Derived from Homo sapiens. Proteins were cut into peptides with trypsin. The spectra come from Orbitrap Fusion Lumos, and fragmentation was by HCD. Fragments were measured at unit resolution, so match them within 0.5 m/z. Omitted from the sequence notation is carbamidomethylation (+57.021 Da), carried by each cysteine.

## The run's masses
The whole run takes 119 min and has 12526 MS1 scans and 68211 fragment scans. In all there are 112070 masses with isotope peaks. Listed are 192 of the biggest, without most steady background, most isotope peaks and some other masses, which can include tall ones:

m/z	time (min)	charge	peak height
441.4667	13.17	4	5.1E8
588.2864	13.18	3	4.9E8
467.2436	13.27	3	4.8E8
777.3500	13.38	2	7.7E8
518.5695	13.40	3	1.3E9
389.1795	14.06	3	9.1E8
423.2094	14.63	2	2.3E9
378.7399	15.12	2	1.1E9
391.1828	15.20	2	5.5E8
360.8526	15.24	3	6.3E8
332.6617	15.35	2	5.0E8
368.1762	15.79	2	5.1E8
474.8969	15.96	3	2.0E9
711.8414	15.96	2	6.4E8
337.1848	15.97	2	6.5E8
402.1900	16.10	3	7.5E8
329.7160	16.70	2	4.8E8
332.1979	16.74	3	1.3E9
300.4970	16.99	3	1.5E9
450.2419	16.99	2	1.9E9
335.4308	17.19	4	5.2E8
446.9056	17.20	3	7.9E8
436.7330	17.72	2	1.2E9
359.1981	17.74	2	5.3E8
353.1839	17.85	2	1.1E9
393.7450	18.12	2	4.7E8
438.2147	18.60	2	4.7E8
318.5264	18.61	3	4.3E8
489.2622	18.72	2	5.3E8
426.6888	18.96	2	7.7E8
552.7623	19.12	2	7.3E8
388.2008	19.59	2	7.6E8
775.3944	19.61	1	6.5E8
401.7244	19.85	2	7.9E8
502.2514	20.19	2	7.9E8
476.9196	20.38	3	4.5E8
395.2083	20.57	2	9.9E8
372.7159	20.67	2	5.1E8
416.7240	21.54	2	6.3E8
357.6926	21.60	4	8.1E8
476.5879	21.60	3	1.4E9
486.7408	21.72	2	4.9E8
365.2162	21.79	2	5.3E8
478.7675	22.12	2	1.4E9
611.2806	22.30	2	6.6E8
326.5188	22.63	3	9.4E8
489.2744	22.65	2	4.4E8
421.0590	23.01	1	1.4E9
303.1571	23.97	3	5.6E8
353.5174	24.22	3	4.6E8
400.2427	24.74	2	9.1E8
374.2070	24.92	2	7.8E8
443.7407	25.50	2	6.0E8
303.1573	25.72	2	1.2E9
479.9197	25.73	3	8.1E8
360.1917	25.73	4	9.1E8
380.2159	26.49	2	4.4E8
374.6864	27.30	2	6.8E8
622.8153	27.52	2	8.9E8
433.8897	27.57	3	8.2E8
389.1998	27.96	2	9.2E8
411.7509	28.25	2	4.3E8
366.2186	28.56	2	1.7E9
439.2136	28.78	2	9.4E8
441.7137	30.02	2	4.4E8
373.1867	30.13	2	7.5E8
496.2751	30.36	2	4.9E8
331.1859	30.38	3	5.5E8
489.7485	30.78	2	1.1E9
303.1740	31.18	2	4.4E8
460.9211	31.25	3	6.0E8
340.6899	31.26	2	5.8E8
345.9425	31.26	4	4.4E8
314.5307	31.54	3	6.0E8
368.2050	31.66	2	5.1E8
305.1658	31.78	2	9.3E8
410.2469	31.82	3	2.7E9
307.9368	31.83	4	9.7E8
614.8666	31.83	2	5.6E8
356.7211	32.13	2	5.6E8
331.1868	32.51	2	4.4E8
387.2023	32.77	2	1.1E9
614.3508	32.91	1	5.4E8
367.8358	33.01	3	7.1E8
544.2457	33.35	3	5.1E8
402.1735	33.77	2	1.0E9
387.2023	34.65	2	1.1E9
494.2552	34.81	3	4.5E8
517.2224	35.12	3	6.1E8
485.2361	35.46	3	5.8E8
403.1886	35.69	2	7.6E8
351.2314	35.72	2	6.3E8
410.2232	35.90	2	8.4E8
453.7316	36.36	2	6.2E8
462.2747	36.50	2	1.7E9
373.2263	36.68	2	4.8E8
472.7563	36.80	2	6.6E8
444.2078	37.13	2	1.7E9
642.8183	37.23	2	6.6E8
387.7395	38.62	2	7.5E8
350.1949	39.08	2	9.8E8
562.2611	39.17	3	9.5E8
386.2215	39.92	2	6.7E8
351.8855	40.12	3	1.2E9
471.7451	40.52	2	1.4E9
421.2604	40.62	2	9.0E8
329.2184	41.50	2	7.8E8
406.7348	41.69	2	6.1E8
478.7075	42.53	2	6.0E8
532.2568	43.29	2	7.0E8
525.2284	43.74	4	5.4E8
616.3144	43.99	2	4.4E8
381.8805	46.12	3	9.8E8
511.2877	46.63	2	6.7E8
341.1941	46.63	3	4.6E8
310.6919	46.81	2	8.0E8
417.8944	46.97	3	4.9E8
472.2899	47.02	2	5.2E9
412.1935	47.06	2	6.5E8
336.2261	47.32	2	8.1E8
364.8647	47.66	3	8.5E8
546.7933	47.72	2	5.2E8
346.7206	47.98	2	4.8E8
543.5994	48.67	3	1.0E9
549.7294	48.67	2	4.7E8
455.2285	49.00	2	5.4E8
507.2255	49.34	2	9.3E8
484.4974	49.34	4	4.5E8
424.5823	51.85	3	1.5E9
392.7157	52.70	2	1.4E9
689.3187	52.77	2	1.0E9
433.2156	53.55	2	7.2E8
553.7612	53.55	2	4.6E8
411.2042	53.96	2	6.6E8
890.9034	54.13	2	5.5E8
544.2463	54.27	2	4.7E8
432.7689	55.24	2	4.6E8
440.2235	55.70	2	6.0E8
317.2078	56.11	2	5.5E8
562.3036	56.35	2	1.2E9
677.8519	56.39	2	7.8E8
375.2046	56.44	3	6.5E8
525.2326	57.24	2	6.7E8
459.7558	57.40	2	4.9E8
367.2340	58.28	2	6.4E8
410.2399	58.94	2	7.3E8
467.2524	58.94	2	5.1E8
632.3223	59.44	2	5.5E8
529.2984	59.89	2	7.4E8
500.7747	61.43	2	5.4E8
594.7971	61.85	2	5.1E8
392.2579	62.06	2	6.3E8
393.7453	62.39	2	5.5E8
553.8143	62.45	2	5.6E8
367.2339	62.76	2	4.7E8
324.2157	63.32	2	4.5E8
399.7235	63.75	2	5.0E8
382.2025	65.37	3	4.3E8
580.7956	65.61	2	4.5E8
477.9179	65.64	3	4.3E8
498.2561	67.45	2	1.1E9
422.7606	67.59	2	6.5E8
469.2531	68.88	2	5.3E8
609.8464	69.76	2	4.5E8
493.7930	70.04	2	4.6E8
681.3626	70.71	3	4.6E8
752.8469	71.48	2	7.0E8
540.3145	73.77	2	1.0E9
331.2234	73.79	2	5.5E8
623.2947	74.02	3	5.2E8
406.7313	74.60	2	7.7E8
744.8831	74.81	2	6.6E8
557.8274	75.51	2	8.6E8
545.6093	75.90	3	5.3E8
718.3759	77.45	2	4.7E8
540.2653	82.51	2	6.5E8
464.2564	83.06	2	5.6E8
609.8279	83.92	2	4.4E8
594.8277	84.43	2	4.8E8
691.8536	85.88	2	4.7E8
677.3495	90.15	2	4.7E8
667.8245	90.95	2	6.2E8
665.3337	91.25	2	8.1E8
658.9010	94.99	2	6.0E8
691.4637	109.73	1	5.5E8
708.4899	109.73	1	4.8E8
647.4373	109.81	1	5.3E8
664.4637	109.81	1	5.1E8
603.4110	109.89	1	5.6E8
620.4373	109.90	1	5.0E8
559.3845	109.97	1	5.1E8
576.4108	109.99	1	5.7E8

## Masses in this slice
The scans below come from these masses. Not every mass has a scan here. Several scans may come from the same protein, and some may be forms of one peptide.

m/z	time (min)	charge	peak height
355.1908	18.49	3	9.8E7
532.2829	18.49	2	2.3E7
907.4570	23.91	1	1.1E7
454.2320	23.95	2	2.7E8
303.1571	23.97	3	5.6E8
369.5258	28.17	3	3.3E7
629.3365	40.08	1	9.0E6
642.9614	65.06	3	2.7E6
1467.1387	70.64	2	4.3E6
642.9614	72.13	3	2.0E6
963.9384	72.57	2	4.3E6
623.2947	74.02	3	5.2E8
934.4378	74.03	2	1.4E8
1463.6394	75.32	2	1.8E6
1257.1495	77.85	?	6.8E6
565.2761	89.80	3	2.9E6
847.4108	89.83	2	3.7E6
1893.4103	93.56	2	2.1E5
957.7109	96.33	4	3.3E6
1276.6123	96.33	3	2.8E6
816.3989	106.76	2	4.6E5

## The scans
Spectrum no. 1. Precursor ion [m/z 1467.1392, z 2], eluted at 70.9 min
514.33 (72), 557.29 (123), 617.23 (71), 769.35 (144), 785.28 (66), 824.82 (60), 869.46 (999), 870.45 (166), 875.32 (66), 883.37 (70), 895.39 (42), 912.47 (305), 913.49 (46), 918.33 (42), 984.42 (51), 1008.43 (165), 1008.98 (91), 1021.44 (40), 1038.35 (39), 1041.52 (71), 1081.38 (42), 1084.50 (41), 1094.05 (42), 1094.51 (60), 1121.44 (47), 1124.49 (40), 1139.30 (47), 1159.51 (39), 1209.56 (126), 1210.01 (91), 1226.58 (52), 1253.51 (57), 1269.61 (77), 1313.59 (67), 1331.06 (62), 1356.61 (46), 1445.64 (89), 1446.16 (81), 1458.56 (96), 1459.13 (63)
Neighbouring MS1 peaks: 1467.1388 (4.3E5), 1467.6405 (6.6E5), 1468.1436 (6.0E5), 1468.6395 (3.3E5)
Best match: (+43.01)-NDQDTWDYTNPNLSGQGDPGSNPNKR
Certainty: uncertain
Peak labels:
  514.33 y4
  869.46 y8
  984.42 y9
  1041.52 y10
  1226.58 y12
  1313.59 y13
  1008.43 y19++
  1210.01 y22++
  1331.06 y24++
  617.23 b5
  918.33 b7
  1081.38 b8
  785.28 b6-H2O
  870.45 y8 iso1

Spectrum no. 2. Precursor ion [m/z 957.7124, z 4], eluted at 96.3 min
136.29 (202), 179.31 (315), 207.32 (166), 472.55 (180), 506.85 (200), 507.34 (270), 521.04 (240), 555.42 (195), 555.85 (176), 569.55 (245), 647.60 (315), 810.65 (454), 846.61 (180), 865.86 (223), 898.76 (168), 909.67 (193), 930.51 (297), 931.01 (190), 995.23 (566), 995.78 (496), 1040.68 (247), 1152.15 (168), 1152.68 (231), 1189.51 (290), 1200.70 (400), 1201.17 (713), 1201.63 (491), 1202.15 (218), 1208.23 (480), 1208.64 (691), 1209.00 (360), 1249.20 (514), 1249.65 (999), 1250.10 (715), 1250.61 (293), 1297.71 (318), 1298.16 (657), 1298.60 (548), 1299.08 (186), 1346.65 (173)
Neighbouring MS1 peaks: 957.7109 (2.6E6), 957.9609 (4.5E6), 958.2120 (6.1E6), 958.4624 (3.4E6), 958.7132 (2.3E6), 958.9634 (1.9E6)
Best match: (+43.01)-YGPQYGHPPPPPPPPEYGPHADSPVLMVYGLDQSK
Certainty: outside chance
Peak labels:
  647.60 y6
  810.65 y7
  909.67 y8
  1152.15 y21++
  1200.70 y22++
  1249.20 y23++
  1297.71 y24++
  865.86 y24+++
  1346.65 y25++
  995.23 y28+++
  1208.23 y34+++
  207.32 b1
  846.61 b7
  472.55 b8++
  569.55 b10++
  179.31 a1
  521.04 b9++ or y9++
  930.51 y26+++ or b26+++
  1040.68 y9 or b9
  136.29 imm. Y

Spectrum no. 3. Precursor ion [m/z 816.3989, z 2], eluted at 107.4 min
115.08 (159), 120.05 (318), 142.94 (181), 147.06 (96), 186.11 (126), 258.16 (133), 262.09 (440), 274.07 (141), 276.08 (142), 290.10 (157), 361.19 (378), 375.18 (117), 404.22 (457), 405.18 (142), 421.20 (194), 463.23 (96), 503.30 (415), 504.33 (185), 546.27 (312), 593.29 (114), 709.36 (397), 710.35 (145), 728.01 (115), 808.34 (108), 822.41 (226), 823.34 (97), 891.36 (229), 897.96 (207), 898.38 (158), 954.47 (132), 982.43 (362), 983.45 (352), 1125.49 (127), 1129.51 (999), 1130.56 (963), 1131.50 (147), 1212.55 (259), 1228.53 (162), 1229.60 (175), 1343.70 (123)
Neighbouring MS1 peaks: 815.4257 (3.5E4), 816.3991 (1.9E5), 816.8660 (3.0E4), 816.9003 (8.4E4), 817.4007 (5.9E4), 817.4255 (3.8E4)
Best match: (+43.01)-VFNVFCLYGNVEK
Certainty: probable
Peak labels:
  147.06 y1
  276.08 y2
  375.18 y3
  546.27 y5
  709.36 y6
  822.41 y7
  982.43 y8
  1129.51 y9
  1228.53 y10
  142.94 b1
  290.10 b2
  404.22 b3
  503.30 b4
  258.16 y2-H2O
  1125.49 b9-H2O
  115.08 a1
  262.09 a2
  1229.60 a10
  808.34 parent-NH3++
  120.05 imm. F
  405.18 b3 iso1
  504.33 b4 iso1
  710.35 y6 iso1
  823.34 y7 iso1

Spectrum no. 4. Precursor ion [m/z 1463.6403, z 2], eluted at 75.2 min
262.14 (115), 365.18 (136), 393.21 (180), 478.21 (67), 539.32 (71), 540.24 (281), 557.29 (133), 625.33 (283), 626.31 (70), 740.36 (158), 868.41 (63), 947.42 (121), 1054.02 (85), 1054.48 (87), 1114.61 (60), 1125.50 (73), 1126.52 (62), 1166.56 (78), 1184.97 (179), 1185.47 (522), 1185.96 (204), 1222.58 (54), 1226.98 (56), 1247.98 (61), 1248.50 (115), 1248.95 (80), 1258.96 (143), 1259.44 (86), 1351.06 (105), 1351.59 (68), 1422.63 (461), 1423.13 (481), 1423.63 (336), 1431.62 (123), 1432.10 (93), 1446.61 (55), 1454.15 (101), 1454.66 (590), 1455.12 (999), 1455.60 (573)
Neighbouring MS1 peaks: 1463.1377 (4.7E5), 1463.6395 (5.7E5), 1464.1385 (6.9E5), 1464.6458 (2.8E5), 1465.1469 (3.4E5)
Best match: QPAIM(+15.99)PGQSYGLEDGSCSYKDFSESR at M+1
Certainty: probable
Peak labels:
  262.14 y2
  478.21 y4
  625.33 y5
  740.36 y6
  868.41 y7
  1422.63 y12
  1185.47 y21++
  1351.06 y24++
  557.29 b5
  393.21 b4-NH3
  539.32 b5-H2O
  540.24 b5-NH3
  1258.96 y22++ or b23-H2O++
  1454.15 parent-H2O++
  1455.12 parent-NH3++

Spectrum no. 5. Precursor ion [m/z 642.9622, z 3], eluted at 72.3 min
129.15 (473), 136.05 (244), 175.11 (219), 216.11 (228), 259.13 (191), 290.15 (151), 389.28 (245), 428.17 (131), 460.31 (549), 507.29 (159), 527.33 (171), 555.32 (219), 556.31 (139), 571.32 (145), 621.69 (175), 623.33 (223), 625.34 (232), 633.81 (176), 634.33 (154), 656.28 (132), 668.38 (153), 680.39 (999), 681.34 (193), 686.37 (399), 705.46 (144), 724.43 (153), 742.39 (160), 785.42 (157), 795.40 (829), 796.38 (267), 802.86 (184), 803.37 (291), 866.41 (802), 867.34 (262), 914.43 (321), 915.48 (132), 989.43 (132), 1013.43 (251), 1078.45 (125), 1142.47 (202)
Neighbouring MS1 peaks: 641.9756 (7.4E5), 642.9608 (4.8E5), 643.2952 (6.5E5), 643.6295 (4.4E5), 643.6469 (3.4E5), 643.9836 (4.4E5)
Best match: (+43.01)-SKPGAAMVEM(+15.99)ADGYAVDR
Certainty: uncertain
Could also be: SK(+43.01)PGAAMVEM(+15.99)ADGYAVDR, outside chance
Same sequence; the site is what is uncertain.
Peak labels, assuming the first:
  175.11 y1
  290.15 y2
  389.28 y3
  460.31 y4
  623.33 y5
  680.39 y6
  795.40 y7
  866.41 y8
  1013.43 y9
  507.29 y9++
  1142.47 y10
  621.69 y11++
  259.13 b2
  555.32 b6
  686.37 b7
  785.42 b8
  914.43 b9
  668.38 b7-H2O
  527.33 a6
  136.05 imm. Y
  681.34 y6 iso1
  796.38 y7 iso1
  867.34 y8 iso1
  915.48 b9 iso1

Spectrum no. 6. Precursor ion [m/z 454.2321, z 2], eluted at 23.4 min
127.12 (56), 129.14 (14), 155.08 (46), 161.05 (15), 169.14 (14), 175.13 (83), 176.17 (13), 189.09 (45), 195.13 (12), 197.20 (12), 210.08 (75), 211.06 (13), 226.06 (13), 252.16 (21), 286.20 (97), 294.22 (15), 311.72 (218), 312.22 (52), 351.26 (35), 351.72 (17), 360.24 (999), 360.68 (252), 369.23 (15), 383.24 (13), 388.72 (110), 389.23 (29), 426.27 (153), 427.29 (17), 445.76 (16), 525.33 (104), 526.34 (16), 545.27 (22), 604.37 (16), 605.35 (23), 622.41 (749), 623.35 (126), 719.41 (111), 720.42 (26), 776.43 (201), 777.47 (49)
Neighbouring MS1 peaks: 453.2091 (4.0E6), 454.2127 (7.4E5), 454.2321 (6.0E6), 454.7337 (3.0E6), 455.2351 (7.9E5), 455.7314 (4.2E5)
Best match: MGPPVGGHR
Certainty: secure
Peak labels:
  175.13 y1
  312.22 y2
  369.23 y3
  426.27 y4
  525.33 y5
  622.41 y6
  311.72 y6++
  719.41 y7
  360.24 y7++
  776.43 y8
  388.72 y8++
  189.09 b2
  286.20 b3
  383.24 b4
  351.26 y3-H2O
  605.35 y6-NH3
  427.29 y4 iso1
  526.34 y5 iso1
  623.35 y6 iso1
  720.42 y7 iso1
  777.47 y8 iso1

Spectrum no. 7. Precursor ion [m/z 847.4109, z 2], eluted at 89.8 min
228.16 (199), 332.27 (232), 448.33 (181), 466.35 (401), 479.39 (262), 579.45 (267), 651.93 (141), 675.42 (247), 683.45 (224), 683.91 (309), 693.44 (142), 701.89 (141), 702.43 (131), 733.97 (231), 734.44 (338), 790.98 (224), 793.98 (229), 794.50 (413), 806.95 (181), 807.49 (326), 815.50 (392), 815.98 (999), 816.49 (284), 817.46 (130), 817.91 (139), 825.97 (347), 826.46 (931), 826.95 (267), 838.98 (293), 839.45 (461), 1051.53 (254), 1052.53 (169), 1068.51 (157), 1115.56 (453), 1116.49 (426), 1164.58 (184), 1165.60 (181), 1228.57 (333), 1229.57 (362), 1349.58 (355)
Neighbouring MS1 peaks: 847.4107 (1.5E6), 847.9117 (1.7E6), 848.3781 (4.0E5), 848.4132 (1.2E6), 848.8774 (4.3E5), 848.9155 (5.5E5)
Best match: (+43.01)-AITHLNNNFM(+15.99)FGQK
Certainty: favoured
Peak labels:
  332.27 y3
  479.39 y4
  1115.56 y9
  1228.57 y10
  683.45 y11++
  733.97 y12++
  228.16 b2
  466.35 b4
  579.45 b5
  693.44 b6
  807.49 b7
  1068.51 b9
  448.33 b4-H2O
  675.42 b6-H2O
  1051.53 b9-NH3
  1052.53 b9-NH3 iso1

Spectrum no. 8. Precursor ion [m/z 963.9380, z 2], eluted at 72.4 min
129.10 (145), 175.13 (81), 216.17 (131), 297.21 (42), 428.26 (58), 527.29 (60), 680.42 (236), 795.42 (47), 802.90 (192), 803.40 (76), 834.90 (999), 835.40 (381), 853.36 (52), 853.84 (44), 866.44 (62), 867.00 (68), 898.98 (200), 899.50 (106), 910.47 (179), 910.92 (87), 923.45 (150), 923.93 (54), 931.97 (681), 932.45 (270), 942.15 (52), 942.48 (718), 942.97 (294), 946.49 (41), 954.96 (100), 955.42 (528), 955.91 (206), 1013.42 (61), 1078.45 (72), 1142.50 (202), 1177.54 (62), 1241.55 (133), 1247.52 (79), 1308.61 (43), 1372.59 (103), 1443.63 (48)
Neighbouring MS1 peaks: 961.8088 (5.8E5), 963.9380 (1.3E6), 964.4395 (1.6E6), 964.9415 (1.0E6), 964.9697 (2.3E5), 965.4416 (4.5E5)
Best match: (+43.01)-SKPGAAMVEM(+15.99)ADGYAVDR
Certainty: favoured
Could also be: SK(+43.01)PGAAMVEM(+15.99)ADGYAVDR, outside chance
Same sequence; the site is what is uncertain.
Peak labels, assuming the first:
  175.13 y1
  680.42 y6
  795.42 y7
  866.44 y8
  1013.42 y9
  1142.50 y10
  1241.55 y11
  1372.59 y12
  1443.63 y13
  834.90 y16++
  898.98 y17++
  1247.52 b12
  527.29 a6
  955.42 parent-H2O++
  955.91 parent-NH3++

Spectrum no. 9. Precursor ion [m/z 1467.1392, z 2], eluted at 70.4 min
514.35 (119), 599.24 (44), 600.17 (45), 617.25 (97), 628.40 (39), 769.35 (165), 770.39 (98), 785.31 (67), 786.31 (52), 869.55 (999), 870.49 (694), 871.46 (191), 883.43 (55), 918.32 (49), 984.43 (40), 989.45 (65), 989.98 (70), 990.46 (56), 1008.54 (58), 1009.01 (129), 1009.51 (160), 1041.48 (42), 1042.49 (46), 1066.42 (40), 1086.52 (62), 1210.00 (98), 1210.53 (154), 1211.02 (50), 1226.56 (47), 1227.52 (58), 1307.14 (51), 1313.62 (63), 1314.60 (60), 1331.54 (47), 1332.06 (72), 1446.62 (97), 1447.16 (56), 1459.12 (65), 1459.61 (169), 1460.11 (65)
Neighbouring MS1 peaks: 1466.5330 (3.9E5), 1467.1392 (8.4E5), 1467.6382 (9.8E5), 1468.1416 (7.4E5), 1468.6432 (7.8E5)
Best match: (+43.01)-NDQDTWDYTNPNLSGQGDPGSNPNKR
Certainty: favoured
Peak labels:
  514.35 y4
  628.40 y5
  869.55 y8
  984.43 y9
  1041.48 y10
  1226.56 y12
  1313.62 y13
  1008.54 y19++
  1210.00 y22++
  617.25 b5
  918.32 b7
  599.24 b5-H2O
  600.17 b5-NH3
  785.31 b6-H2O
  870.49 y8 iso1
  1314.60 y13 iso1

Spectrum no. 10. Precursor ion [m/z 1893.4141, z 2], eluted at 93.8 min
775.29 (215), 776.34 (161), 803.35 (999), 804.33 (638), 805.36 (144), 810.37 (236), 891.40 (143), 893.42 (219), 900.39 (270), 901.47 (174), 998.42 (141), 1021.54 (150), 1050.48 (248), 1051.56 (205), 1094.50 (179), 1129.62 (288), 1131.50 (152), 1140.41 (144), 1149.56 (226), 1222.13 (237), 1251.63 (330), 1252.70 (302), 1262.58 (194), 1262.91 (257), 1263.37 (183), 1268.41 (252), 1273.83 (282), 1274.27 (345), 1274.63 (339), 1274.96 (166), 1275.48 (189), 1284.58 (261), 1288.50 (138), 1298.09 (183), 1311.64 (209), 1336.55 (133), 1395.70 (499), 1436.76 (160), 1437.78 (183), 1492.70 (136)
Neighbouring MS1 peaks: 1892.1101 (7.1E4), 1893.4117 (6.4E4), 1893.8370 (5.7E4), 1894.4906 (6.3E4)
Best match: YGPQYGHPPPPPPPPEYGPHADSPVLMVYGLDQSK at M+1
Certainty: uncertain
Peak labels:
  810.37 y7
  1436.76 y13
  803.35 b7
  900.39 b8
  1094.50 b10
  1288.50 b12
  891.40 y8-H2O
  775.29 a7
  804.33 b7 iso1
  901.47 b8 iso1

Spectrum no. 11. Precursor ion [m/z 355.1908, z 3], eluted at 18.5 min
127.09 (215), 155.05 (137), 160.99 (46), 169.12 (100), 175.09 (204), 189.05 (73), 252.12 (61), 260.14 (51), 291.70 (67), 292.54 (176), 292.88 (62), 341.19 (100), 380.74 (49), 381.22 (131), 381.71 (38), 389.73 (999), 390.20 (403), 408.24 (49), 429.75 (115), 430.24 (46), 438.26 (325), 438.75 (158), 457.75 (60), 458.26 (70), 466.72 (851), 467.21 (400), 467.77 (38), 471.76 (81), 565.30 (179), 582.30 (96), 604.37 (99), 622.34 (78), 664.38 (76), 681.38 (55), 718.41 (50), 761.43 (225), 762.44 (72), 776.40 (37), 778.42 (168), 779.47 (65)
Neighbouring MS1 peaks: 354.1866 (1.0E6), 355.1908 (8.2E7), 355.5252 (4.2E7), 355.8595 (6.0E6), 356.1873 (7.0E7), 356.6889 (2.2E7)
Against scan 6, the neutral mass is about 156.10 Da heavier. Recurring here: that scan's b2 and y1. Shifted by that mass, divided by the ion's charge: that scan's y4 to 582.30 (y5 here), y5 to 681.38 (y6 here), y6 to 778.42 (y7 here), y6++ to 389.73 (y7++ here), y7++ to 438.26 (y8++ here).
Best match: MGPPVGGHRR
Certainty: secure
Peak labels:
  175.09 y1
  582.30 y5
  291.70 y5++
  681.38 y6
  341.19 y6++
  778.42 y7
  389.73 y7++
  438.26 y8++
  292.54 y8+++
  466.72 y9++
  189.05 b2
  565.30 y5-NH3
  664.38 y6-NH3
  761.43 y7-NH3
  160.99 a2
  762.44 y7-NH3 iso1
  779.47 y7 iso1

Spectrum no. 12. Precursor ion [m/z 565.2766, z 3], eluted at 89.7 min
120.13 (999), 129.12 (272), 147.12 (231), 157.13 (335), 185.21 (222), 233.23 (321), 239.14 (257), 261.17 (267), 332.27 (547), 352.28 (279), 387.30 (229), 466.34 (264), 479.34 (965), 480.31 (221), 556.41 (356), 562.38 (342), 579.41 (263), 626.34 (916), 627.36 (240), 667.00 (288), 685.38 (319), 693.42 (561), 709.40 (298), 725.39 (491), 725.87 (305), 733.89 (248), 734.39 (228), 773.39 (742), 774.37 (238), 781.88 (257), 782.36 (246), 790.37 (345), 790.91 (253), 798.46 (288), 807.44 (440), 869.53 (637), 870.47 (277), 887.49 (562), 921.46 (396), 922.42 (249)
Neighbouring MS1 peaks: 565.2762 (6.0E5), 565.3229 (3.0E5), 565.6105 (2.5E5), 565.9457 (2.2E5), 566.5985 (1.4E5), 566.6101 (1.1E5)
Best match: (+43.01)-AITHLNNNFM(+15.99)FGQK
Certainty: outside chance
Peak labels:
  147.12 y1
  332.27 y3
  479.34 y4
  626.34 y5
  773.39 y6
  387.30 y6++
  887.49 y7
  733.89 y12++
  790.37 y13++
  466.34 b4
  579.41 b5
  693.42 b6
  807.44 b7
  921.46 b8
  129.12 y1-H2O
  781.88 y13-NH3++ or y13-H2O++
  120.13 imm. F
  480.31 y4 iso1
  627.36 y5 iso1
  922.42 b8 iso1

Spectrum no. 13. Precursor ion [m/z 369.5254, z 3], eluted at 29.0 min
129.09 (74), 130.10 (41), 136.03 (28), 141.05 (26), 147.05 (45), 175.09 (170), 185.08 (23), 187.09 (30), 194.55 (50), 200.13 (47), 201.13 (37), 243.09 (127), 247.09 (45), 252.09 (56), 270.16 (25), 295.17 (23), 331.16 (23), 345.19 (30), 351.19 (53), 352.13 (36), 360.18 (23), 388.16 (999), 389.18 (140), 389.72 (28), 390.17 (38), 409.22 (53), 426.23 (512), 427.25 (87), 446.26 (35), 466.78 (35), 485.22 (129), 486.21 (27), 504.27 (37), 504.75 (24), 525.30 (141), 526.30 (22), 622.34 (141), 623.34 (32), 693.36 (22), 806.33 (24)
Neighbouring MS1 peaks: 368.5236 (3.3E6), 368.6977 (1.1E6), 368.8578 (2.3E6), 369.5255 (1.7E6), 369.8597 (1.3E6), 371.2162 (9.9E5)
Against scan 6, this peptide measures about 199.10 Da heavier. Shared peaks include that scan's y1, y4, y5 and y6. Shifted by that mass: scan 6's b2 to 388.16 (b3 here), b3 to 485.22 (b4 here).
Best match: (+43.01)-RMGPPVGGHR
Certainty: probable
Peak labels:
  175.09 y1
  185.08 y3++
  426.23 y4
  525.30 y5
  622.34 y6
  200.13 b1
  331.16 b2
  388.16 b3
  194.55 b3++
  485.22 b4
  243.09 b4++
  466.78 b9++
  295.17 y2-NH3
  409.22 y4-NH3
  389.18 b3 iso1
  427.25 y4 iso1
  486.21 b4 iso1
  526.30 y5 iso1
  623.34 y6 iso1

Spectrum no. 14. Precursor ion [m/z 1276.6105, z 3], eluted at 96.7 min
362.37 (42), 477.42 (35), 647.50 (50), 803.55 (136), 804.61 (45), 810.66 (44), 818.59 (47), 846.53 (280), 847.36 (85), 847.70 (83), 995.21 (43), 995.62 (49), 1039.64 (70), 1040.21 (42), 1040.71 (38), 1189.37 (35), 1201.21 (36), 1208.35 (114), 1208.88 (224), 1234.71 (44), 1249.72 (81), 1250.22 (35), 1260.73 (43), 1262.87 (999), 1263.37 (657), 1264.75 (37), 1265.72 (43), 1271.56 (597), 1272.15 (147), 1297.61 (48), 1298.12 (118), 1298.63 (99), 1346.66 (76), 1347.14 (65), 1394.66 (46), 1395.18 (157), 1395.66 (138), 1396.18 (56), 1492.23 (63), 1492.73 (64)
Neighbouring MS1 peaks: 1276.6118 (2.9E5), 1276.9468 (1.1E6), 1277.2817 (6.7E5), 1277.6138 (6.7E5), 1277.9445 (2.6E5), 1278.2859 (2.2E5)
Best match: (+43.01)-YGPQYGHPPPPPPPPEYGPHADSPVLMVYGLDQSK
Certainty: outside chance
Peak labels:
  362.37 y3
  477.42 y4
  647.50 y6
  1298.12 y24++
  1492.23 y28++
  1208.35 y34+++
  846.53 b7
  847.36 b7 iso1

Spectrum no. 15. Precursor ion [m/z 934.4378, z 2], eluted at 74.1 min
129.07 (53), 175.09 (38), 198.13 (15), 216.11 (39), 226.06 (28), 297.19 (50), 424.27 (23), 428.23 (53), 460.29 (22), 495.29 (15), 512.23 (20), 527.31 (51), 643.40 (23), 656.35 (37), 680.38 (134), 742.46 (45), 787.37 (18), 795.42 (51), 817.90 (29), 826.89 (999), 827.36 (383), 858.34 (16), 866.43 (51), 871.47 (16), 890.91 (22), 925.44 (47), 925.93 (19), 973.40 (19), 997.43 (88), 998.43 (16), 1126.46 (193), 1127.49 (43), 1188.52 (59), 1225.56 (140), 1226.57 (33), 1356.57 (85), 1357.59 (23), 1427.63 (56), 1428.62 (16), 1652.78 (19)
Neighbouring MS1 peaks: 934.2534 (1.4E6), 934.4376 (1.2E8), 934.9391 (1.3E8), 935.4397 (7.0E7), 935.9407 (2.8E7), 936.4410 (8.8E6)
Best match: SKPGAAMVEMADGYAVDR
Certainty: secure
Peak labels:
  175.09 y1
  460.29 y4
  680.38 y6
  795.42 y7
  866.43 y8
  997.43 y9
  1126.46 y10
  1225.56 y11
  1356.57 y12
  1427.63 y13
  1652.78 y16
  826.89 y16++
  890.91 y17++
  216.11 b2
  512.23 b6
  643.40 b7
  742.46 b8
  871.47 b9
  1188.52 b12
  817.90 y16-H2O++
  198.13 b2-H2O
  424.27 b5-NH3
  495.29 b6-NH3
  925.44 parent-H2O++
  998.43 y9 iso1
  1127.49 y10 iso1
  1226.57 y11 iso1
  1357.59 y12 iso1
  1428.62 y13 iso1

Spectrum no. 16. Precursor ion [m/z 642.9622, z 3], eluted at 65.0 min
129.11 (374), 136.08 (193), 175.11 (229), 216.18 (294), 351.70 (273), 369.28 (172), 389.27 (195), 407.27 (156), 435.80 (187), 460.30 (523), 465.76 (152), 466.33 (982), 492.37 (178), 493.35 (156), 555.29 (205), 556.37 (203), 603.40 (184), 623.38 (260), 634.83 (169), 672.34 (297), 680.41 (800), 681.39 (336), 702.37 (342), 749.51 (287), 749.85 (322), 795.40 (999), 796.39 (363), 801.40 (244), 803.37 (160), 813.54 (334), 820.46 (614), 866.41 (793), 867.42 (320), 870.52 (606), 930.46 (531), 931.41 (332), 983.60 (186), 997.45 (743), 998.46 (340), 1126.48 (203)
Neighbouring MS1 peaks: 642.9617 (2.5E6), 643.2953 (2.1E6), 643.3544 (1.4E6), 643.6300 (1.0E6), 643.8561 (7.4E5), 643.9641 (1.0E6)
Best match: (+43.01)-SKPGAAM(+15.99)VEMADGYAVDR
Certainty: outside chance
Peak labels:
  175.11 y1
  389.27 y3
  460.30 y4
  623.38 y5
  680.41 y6
  795.40 y7
  866.41 y8
  997.45 y9
  1126.48 y10
  555.29 b6
  702.37 b7
  351.70 b7++
  801.40 b8
  930.46 b9
  465.76 b9++
  136.08 imm. Y
  681.39 y6 iso1
  796.39 y7 iso1
  867.42 y8 iso1
  931.41 b9 iso1
  998.46 y9 iso1

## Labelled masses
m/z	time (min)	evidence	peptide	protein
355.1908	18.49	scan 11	MGPPVGGHRR	HNRNPL
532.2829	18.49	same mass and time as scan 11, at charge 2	MGPPVGGHRR	HNRNPL
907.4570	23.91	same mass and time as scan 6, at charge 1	MGPPVGGHR	HNRNPL
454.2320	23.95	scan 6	MGPPVGGHR	HNRNPL
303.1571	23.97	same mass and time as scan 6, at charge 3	MGPPVGGHR	HNRNPL
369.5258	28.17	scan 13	(+43.01)-RMGPPVGGHR	HNRNPL
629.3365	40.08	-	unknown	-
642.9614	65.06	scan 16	(+43.01)-SKPGAAM(+15.99)VEMADGYAVDR (only a guess)	HNRNPL, if the peptide is right
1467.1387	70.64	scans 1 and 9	(+43.01)-NDQDTWDYTNPNLSGQGDPGSNPNKR (uncertain)	HNRNPL, if the peptide is right
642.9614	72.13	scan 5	(+43.01)-SKPGAAMVEM(+15.99)ADGYAVDR (only a guess)	HNRNPL, if the peptide is right
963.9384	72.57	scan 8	(+43.01)-SKPGAAMVEM(+15.99)ADGYAVDR (uncertain)	HNRNPL, if the peptide is right
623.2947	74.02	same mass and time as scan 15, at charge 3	SKPGAAMVEMADGYAVDR	HNRNPL
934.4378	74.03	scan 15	SKPGAAMVEMADGYAVDR	HNRNPL
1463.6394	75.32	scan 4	QPAIM(+15.99)PGQSYGLEDGSCSYKDFSESR at M+1	HNRNPL
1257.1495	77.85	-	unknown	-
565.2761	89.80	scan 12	(+43.01)-AITHLNNNFM(+15.99)FGQK (only a guess)	HNRNPL, if the peptide is right
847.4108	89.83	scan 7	(+43.01)-AITHLNNNFM(+15.99)FGQK (uncertain)	HNRNPL, if the peptide is right
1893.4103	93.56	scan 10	YGPQYGHPPPPPPPPEYGPHADSPVLMVYGLDQSK at M+1 (uncertain)	HNRNPL, if the peptide is right
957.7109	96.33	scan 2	(+43.01)-YGPQYGHPPPPPPPPEYGPHADSPVLMVYGLDQSK (only a guess)	HNRNPL, if the peptide is right
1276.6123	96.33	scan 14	(+43.01)-YGPQYGHPPPPPPPPEYGPHADSPVLMVYGLDQSK (only a guess)	HNRNPL, if the peptide is right
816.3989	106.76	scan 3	(+43.01)-VFNVFCLYGNVEK	HNRNPL

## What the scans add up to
- Scans 3, 4, 6, 11, 13 and 15: 6 peptides of Heterogeneous nuclear ribonucleoprotein L (HNRNPL, P14866). These scans cover residues 344-354, 399-411, 417-434 and 456-481 of its 589 residues. Scans 1, 2, 5, 7, 8, 9, 10, 12, 14 and 16 may belong here too.